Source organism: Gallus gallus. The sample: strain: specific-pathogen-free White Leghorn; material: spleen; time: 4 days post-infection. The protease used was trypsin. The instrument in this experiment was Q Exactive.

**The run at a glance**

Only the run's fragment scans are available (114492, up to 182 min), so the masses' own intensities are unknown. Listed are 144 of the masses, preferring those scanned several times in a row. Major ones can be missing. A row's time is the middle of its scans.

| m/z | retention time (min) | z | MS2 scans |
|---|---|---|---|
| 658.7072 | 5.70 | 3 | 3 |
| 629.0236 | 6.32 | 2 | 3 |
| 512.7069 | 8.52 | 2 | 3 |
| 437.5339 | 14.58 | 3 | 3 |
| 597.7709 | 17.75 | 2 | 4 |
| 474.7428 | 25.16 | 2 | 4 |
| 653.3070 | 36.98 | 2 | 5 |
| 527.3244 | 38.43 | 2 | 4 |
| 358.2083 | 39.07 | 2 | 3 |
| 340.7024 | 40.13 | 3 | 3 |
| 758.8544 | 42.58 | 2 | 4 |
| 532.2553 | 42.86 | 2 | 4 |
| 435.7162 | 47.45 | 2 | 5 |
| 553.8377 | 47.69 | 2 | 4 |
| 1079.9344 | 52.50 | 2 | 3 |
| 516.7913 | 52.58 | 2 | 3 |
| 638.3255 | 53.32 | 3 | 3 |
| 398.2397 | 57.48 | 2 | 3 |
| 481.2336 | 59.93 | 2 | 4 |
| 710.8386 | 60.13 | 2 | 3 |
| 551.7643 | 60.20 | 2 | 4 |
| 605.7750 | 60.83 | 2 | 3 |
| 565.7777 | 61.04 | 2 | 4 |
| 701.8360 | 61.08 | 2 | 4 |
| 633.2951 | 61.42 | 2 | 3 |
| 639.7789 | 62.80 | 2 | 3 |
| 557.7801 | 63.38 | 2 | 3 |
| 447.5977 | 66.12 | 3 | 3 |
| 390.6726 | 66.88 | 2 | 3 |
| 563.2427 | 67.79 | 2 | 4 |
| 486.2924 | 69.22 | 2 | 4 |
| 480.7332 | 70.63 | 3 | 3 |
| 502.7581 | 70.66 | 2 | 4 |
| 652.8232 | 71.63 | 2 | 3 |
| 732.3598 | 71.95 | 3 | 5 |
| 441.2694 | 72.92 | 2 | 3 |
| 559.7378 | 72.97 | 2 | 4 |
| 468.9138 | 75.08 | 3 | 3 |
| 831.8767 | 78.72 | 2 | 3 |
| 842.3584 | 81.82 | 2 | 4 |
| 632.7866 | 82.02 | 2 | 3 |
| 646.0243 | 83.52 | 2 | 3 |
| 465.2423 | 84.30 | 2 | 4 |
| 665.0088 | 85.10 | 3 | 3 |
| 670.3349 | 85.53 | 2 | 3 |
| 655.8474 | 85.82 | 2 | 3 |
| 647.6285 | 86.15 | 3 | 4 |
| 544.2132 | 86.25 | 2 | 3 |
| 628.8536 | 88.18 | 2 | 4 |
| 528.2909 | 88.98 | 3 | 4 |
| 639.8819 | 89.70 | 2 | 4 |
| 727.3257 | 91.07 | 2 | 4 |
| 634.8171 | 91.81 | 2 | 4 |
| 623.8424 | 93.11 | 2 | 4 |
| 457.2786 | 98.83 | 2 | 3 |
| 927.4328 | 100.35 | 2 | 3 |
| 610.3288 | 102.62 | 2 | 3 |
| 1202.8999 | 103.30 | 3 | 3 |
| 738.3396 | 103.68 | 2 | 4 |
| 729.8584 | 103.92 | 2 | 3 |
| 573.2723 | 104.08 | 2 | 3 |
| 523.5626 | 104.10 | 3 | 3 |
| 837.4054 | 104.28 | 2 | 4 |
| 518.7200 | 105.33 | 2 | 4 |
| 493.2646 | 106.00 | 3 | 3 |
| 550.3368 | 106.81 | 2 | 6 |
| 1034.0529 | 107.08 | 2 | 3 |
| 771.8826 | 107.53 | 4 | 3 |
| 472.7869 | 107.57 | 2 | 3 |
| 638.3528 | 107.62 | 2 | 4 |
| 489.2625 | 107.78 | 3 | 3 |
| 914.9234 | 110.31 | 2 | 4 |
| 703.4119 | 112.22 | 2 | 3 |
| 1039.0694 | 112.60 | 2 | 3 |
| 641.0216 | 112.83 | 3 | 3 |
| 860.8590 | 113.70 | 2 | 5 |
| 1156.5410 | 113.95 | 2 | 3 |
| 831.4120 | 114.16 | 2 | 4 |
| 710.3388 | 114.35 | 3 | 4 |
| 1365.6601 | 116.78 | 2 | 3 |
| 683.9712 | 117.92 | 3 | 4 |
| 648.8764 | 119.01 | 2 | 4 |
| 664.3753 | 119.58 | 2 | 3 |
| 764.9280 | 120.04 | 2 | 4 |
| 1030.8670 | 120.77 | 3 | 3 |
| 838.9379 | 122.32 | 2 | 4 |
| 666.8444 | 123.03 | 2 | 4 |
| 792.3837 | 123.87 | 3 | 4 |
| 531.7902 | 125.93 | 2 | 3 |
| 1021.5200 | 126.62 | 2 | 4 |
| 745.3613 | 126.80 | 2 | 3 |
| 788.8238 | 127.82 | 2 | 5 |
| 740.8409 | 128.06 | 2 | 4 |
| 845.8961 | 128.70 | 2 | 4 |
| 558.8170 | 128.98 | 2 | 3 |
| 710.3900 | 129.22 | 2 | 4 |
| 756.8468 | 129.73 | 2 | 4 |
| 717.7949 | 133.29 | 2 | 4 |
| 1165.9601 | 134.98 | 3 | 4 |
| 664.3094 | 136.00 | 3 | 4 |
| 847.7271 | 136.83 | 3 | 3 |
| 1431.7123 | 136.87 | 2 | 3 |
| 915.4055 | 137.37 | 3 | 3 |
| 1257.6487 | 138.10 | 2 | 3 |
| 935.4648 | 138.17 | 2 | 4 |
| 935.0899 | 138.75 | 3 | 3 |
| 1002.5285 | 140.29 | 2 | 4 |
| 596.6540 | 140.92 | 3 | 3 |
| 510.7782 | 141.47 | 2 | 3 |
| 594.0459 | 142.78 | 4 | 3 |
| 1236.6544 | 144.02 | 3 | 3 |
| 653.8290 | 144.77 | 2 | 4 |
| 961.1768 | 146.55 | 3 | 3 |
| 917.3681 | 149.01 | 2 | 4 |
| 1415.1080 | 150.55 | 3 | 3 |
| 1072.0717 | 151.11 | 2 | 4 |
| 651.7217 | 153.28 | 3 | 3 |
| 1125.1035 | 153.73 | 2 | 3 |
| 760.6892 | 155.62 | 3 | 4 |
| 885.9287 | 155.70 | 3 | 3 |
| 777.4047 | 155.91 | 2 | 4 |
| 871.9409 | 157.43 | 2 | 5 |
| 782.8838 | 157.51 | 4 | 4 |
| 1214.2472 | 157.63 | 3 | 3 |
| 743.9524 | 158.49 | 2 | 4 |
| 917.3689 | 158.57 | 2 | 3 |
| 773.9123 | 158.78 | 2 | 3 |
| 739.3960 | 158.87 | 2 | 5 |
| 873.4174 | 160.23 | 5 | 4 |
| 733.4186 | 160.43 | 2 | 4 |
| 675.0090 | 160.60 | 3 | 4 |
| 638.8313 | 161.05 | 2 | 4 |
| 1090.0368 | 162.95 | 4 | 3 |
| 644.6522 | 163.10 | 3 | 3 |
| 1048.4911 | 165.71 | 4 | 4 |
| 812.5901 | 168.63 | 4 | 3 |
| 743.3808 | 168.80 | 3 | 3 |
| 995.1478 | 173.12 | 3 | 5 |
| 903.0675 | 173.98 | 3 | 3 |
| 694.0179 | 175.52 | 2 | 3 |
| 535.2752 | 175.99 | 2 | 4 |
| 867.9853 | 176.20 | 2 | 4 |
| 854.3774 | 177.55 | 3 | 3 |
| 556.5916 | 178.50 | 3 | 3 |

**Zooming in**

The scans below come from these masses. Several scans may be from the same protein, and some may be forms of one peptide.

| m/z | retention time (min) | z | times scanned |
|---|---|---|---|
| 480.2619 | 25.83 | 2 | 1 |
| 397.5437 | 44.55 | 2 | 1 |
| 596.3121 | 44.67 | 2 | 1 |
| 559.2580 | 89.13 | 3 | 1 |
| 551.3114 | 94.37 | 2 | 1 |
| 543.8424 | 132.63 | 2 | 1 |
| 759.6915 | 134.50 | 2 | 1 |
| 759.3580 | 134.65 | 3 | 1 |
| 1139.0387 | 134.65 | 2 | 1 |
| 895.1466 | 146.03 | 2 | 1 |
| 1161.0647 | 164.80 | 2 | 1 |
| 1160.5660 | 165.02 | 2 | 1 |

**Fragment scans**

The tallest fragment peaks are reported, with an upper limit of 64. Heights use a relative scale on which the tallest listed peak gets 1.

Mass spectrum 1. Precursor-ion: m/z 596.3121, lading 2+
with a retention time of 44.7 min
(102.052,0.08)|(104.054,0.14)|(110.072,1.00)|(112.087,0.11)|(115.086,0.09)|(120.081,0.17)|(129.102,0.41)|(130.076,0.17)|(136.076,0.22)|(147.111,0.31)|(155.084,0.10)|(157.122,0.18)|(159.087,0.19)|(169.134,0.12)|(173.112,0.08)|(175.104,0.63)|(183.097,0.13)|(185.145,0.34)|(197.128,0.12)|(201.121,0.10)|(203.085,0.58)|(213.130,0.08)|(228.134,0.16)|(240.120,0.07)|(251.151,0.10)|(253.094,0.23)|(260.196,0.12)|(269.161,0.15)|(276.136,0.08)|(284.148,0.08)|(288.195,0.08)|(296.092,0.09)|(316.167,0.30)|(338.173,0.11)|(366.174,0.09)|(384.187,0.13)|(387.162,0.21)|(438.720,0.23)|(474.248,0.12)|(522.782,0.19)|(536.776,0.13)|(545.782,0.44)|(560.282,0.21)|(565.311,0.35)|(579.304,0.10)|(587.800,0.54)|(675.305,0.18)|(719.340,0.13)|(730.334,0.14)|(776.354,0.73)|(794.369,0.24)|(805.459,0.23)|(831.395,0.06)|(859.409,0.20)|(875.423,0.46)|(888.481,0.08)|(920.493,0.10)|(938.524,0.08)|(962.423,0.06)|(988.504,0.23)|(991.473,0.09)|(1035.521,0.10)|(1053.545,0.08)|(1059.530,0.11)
Leading candidate: HDDLLAEHIK selected as M+1 (near certain, 98%)
Fragment ions: 110.072 imm. H; 129.102 y1-H2O; 147.111 y1; 253.094 b2; 260.196 y2; 776.354 b7-H2O; 794.369 b7; 938.524 y8; 1053.545 y9

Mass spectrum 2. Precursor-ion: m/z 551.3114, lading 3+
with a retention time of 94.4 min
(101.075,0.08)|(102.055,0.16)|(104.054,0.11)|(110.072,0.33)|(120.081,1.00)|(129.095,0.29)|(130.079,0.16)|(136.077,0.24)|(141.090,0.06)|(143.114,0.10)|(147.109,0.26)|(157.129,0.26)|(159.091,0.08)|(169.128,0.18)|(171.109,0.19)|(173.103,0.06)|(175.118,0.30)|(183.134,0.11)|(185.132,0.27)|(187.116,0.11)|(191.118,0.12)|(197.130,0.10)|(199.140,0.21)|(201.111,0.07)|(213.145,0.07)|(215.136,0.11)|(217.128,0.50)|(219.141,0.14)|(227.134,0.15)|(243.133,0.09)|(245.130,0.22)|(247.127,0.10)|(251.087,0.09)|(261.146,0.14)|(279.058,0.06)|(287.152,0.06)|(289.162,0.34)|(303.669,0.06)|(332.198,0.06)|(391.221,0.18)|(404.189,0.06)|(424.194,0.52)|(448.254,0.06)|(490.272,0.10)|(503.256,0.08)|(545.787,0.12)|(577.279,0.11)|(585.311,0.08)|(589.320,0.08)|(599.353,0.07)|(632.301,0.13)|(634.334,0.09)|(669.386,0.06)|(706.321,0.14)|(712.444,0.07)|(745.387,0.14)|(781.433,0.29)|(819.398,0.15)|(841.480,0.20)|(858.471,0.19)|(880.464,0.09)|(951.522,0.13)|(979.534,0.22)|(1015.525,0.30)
Leading candidate: ALFVLEPTPVHSSVR (near certain, 99%)
Fragment ions: 102.055 imm. E; 110.072 imm. H; 120.081 imm. F; 175.118 y1; 332.198 b3; 391.221 y7 2+; 448.254 y4; 490.272 y9 2+; 545.787 y10-H2O 2+; 585.311 y5; 781.433 y7; 979.534 y9

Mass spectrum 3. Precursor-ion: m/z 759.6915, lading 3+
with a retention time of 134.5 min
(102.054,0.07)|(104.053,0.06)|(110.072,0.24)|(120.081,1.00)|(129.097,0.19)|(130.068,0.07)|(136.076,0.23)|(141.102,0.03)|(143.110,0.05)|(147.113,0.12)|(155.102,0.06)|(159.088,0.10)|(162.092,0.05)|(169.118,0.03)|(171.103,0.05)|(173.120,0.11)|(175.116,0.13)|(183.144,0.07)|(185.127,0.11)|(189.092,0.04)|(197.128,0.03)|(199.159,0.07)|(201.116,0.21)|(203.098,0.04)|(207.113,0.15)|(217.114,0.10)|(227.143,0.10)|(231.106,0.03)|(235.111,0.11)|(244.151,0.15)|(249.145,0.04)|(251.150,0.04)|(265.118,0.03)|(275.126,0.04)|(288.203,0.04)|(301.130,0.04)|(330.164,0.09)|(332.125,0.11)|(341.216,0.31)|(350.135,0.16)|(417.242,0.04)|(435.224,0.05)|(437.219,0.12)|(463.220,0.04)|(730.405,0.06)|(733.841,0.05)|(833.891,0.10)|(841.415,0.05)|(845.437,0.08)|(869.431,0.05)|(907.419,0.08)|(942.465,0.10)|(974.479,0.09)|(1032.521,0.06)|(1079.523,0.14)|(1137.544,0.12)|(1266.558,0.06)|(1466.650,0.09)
Leading candidate: FSDLFSLAEEYEDSSSKPPK selected as M+1 (near certain, 99%)
Fragment ions: 102.054 imm. E; 120.081 imm. F; 136.076 imm. Y; 147.113 y1; 185.127 int LA; 207.113 a2; 227.143 y2-NH3; 235.111 b2; 332.125 b3-H2O; 341.216 y3; 350.135 b3; 435.224 a4; 463.220 b4; 730.405 y7; 733.841 y13 2+; 833.891 y15 2+; 845.437 y8; 907.419 y16 2+; 974.479 y9; 1137.544 y10; 1466.650 y13

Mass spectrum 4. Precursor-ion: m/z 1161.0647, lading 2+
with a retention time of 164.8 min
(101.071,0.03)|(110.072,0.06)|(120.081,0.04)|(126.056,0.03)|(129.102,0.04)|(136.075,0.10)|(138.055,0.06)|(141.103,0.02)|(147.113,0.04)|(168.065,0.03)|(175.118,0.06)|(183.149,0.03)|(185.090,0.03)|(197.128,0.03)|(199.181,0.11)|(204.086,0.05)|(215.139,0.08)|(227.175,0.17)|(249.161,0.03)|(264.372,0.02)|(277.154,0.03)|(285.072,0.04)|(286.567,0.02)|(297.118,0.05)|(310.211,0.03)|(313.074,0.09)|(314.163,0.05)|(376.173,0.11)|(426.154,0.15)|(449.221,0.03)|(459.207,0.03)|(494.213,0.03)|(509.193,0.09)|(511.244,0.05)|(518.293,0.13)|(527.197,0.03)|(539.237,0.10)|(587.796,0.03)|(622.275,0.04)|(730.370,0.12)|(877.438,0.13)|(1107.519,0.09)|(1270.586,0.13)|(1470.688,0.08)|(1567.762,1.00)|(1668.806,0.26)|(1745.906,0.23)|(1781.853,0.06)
Leading candidate: LLC(mmts)YLTPSIYTEFPDETLR selected as M+1 (near certain, 99%)
Fragment ions: 120.081 imm. F; 136.075 imm. Y; 175.118 y1; 185.090 int PS; 197.128 int LT-H2O; 199.181 a2; 215.139 int LT; 227.175 b2; 249.161 int YL-CO; 277.154 int YL; 376.173 b3; 426.154 int LC(mmts)Y; 459.207 int DETL; 518.293 y4; 527.197 int C(mmts)YLT; 539.237 b4; 730.370 y6; 877.438 y7; 1107.519 y9; 1270.586 y10; 1567.762 y13; 1668.806 y14

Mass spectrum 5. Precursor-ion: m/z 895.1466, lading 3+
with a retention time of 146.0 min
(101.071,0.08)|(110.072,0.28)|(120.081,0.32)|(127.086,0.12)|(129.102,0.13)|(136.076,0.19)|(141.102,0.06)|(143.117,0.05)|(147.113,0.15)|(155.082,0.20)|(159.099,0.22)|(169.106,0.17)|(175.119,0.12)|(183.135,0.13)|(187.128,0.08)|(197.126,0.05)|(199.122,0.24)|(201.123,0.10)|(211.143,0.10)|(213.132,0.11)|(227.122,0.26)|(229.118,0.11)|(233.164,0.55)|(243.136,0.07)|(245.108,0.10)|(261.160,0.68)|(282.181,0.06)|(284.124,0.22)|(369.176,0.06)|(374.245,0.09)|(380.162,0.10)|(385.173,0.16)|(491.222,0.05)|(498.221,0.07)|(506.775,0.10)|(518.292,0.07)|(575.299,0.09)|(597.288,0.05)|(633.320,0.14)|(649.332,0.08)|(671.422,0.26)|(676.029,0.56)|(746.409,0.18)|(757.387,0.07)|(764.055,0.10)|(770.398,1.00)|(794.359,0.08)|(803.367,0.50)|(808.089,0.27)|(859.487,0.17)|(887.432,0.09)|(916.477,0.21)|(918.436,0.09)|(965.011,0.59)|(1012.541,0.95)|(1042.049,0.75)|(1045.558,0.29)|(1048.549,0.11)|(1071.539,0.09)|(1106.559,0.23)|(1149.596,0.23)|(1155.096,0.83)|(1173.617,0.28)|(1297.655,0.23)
Leading candidate: LFLPEGPPGAALEQLHPEDLGGIVGR selected as M+1 (very likely, 90%)
Fragment ions: 101.071 imm. Q; 110.072 imm. H; 120.081 imm. F; 127.086 int GP-CO; 155.082 int GP; 175.119 y1; 201.123 int DL-CO; 211.143 int LP; 229.118 int DL; 233.164 a2; 243.136 int LE; 261.160 b2; 284.124 int PEG; 374.245 b3; 506.775 y10 2+; 575.299 y11 2+; 671.422 y7; 770.398 y23 3+; 916.477 y18 2+; 965.011 y19 2+; 1012.541 y10; 1042.049 y21 2+; 1149.596 y11; 1155.096 y23 2+

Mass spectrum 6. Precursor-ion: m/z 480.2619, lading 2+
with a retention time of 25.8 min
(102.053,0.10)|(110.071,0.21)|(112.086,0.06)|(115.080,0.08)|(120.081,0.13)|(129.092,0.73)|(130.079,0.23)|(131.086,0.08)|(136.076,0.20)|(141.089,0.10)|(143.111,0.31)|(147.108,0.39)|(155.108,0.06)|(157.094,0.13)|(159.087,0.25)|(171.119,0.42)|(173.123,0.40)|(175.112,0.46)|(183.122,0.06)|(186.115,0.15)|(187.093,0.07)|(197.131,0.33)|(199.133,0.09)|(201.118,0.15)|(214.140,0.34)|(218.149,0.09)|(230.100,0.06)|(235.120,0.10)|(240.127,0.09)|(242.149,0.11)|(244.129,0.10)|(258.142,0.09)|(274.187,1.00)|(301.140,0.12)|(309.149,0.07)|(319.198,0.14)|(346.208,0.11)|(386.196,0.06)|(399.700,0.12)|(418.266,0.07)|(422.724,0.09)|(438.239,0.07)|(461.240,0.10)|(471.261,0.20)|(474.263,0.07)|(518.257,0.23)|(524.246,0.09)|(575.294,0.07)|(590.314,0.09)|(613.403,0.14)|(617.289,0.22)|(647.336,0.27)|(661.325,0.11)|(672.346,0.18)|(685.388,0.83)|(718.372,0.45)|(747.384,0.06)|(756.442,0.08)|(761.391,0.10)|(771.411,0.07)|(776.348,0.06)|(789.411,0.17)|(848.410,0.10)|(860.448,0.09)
Leading candidate: QIAGGDVTAK (very likely, 90%)
Fragment ions: 218.149 y2; 242.149 b2; 258.142 y5-H2O 2+; 319.198 y3; 418.266 y4; 471.261 precursor-H2O 2+; 524.246 b6-H2O; 590.314 y6; 647.336 y7; 718.372 y8

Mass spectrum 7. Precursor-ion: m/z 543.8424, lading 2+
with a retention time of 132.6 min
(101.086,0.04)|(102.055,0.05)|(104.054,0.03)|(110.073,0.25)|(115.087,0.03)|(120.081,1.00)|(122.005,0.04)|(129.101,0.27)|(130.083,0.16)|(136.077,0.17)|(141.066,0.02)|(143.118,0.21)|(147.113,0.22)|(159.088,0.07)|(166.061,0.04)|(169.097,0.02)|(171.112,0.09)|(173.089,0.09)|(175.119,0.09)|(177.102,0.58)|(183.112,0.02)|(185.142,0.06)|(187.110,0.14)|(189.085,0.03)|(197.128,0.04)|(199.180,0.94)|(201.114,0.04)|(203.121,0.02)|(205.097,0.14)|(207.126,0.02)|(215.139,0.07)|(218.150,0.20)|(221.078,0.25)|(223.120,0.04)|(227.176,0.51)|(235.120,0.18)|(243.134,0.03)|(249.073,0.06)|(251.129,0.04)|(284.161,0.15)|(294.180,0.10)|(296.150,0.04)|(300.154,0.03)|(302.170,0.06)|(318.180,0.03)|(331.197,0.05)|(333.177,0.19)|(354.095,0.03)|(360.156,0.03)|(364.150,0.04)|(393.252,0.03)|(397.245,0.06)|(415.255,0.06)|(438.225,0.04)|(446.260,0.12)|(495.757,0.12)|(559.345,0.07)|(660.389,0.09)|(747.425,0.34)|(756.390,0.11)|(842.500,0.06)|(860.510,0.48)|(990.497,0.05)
Leading candidate: LLLSTLLDAK (near certain, 99%)
Fragment ions: 129.101 y1-H2O; 147.113 y1; 199.180 a2; 218.150 y2; 227.176 b2; 284.161 int LST-H2O; 300.154 int LDA; 302.170 int LST; 333.177 y3; 415.255 int LLST; 446.260 y4; 559.345 y5; 660.389 y6; 747.425 y7; 842.500 y8-H2O; 860.510 y8

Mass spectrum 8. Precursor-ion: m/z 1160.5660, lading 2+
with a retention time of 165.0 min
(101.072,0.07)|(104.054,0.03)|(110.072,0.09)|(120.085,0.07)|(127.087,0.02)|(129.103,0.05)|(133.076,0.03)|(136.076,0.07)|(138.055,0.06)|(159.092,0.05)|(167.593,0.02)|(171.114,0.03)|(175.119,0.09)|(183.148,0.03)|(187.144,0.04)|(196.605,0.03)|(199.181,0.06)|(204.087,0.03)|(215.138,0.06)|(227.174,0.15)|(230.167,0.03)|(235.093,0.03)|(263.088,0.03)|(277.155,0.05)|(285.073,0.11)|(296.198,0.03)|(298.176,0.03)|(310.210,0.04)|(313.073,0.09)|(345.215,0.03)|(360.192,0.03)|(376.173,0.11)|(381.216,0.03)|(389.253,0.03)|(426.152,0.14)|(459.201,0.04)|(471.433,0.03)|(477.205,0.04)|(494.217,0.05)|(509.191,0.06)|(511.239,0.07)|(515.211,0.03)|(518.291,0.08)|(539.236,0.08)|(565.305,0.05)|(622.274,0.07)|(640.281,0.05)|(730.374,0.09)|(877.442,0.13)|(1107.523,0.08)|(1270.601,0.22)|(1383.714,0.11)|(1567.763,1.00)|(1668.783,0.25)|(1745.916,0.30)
Leading candidate: LLC(mmts)YLTPSIYTEFPDETLR (very likely, 85%); LLC(mmts)YTLPSIYTEFPDETLR (long shot, 15%)
Fragment ions (first sequence): 136.076 imm. Y; 175.119 y1; 187.144 int LT-CO; 199.181 a2; 215.138 int LT; 227.174 b2; 235.093 int LC(mmts)-CO; 263.088 int LC(mmts); 277.155 int YL; 298.176 int PSI; 376.173 b3; 389.253 y3; 426.152 int LC(mmts)Y; 511.239 a4; 518.291 y4; 539.236 b4; 730.374 y6; 877.442 y7; 1107.523 y9; 1270.601 y10; 1567.763 y13

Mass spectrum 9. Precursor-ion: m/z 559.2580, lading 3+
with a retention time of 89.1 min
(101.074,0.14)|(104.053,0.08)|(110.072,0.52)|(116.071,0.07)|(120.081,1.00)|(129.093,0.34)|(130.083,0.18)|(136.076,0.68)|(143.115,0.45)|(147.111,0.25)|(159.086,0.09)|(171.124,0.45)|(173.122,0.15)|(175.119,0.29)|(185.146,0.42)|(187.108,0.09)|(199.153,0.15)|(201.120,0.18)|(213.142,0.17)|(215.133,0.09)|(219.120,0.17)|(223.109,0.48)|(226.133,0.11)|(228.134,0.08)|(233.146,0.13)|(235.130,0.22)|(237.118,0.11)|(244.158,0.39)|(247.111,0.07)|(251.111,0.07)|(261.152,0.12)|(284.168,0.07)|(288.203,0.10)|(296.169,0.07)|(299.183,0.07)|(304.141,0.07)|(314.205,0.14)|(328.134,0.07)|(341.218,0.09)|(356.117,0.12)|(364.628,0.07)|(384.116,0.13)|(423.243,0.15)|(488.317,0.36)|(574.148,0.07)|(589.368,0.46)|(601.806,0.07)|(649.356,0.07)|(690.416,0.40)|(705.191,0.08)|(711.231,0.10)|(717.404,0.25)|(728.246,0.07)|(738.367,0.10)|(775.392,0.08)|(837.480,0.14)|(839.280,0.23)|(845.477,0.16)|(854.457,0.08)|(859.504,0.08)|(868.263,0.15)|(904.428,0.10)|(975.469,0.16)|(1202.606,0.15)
Leading candidate: PC(mmts)HPDDQFTTSILR (near certain, 99%)
Fragment ions: 110.072 imm. H; 120.081 imm. F; 175.119 y1; 288.203 y2; 314.205 int SIL; 356.117 b6 2+; 384.116 b3; 488.317 y4; 589.368 y5; 690.416 y6; 711.231 b6; 837.480 y7; 839.280 b7

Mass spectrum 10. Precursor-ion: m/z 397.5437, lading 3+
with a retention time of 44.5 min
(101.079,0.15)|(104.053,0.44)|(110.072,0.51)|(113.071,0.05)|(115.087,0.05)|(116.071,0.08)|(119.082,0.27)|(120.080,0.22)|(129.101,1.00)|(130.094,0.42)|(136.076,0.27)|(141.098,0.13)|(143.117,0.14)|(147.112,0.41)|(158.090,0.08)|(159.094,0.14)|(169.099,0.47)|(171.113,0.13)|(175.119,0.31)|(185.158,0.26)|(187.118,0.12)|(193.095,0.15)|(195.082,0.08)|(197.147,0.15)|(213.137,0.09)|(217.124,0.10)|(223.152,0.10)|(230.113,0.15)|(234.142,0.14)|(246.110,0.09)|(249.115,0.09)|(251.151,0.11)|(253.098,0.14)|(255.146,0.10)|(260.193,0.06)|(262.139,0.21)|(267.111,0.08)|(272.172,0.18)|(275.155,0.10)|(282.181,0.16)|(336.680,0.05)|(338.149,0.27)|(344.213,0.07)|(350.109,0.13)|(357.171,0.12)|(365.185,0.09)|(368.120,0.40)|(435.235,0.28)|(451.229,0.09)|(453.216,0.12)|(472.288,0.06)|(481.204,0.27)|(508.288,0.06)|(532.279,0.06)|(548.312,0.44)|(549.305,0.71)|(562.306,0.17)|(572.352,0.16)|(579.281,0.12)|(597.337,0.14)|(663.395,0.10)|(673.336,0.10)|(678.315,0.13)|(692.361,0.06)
Leading candidate: HDDLLAEHIK (near certain, 99%)
Fragment ions: 110.072 imm. H; 129.101 y1-H2O; 147.112 y1; 253.098 b2; 260.193 y2; 350.109 b3-H2O; 368.120 b3; 481.204 b4; 508.288 y4-H2O; 597.337 y5

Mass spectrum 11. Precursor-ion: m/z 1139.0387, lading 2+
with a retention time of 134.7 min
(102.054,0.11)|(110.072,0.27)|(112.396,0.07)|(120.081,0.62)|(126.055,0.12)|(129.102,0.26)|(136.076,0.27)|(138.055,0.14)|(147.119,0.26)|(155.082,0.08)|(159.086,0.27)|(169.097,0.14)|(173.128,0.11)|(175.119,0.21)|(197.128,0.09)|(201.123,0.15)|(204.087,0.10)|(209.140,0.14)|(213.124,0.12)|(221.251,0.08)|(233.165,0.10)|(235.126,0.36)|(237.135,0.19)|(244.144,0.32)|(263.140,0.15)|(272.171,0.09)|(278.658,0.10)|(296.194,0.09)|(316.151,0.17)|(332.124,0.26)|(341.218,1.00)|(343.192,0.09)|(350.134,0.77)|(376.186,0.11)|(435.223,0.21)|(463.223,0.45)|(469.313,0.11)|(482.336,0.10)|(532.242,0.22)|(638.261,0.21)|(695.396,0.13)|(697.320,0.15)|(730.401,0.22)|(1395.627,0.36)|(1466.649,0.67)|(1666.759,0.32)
Leading candidate: FSDLFSLAEEYEDSSSKPPK selected as M+1 (very likely, 90%)
Fragment ions: 102.054 imm. E; 120.081 imm. F; 129.102 y1-H2O; 136.076 imm. Y; 173.128 int SL-CO; 201.123 int SL; 316.151 int SDL; 332.124 b3-H2O; 341.218 y3; 350.134 b3; 376.186 int DLF; 435.223 a4; 463.223 b4; 469.313 y4; 697.320 b6; 730.401 y7; 1395.627 y12; 1466.649 y13

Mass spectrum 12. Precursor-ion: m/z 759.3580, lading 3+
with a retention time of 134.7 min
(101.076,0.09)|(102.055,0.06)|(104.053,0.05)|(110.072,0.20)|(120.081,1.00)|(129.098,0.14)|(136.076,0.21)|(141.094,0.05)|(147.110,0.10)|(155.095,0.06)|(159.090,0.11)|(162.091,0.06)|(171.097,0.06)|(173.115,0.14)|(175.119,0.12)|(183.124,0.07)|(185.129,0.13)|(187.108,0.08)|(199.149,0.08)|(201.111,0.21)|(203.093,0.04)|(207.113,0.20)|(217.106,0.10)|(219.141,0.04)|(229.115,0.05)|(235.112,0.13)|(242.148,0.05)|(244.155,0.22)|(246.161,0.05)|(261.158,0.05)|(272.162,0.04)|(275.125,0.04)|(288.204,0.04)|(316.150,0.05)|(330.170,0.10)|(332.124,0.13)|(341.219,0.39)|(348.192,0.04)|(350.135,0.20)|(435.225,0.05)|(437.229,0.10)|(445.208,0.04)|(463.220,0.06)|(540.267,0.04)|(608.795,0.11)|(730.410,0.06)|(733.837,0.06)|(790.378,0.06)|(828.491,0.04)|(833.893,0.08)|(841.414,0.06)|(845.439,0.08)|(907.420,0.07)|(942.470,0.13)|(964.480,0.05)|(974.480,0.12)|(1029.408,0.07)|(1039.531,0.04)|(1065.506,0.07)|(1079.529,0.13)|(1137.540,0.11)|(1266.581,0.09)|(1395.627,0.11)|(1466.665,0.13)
Leading candidate: FSDLFSLAEEYEDSSSKPPK (near certain, 99%)
Fragment ions: 102.055 imm. E; 120.081 imm. F; 136.076 imm. Y; 185.129 int LA; 207.113 a2; 235.112 b2; 261.158 int LF; 272.162 int SLA; 316.150 int SDL; 332.124 b3-H2O; 341.219 y3; 348.192 int LFS; 350.135 b3; 435.225 a4; 445.208 b4-H2O; 463.220 b4; 730.410 y7; 733.837 y13 2+; 790.378 y14 2+; 833.893 y15 2+; 845.439 y8; 907.420 y16 2+; 974.480 y9; 1137.540 y10; 1266.581 y11; 1395.627 y12; 1466.665 y13

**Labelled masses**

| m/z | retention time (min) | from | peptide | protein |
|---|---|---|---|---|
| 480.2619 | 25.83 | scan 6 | QIAGGDVTAK | INTS3 |
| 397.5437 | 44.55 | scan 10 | HDDLLAEHIK | INTS3 |
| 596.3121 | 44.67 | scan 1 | HDDLLAEHIK selected as M+1 | INTS3 |
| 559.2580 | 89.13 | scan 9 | PC(mmts)HPDDQFTTSILR | INTS3 |
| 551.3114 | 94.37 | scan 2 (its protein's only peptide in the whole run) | ALFVLEPTPVHSSVR | SKIV2L (rests on one peptide) |
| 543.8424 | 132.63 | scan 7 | LLLSTLLDAK | INTS3 |
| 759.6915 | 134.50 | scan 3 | FSDLFSLAEEYEDSSSKPPK selected as M+1 | INTS3 |
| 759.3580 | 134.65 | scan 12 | FSDLFSLAEEYEDSSSKPPK | INTS3 |
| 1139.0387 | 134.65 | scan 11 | FSDLFSLAEEYEDSSSKPPK selected as M+1 | INTS3 |
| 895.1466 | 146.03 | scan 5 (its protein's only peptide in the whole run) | LFLPEGPPGAALEQLHPEDLGGIVGR selected as M+1 | SKIV2L (rests on one peptide) |
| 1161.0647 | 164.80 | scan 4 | LLC(mmts)YLTPSIYTEFPDETLR selected as M+1 | INTS3 |
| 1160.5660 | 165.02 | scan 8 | LLC(mmts)YLTPSIYTEFPDETLR | INTS3 |

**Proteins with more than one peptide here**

- Scans 1, 3, 4, 6, 7, 8, 9, 10, 11 and 12: 6 peptides of Integrator complex subunit 3 (INTS3, A0A8V1AJV8). These scans cover residues 18-27, 152-161, 719-737, 846-859, 865-874 and 958-977 of its 1034 residues.
- Scans 2 and 5: 2 peptides of SKI2 subunit of superkiller complex (SKIV2L, A0A8V0ZZI7). These scans cover residues 88-102 and 899-924 of its 1239 residues.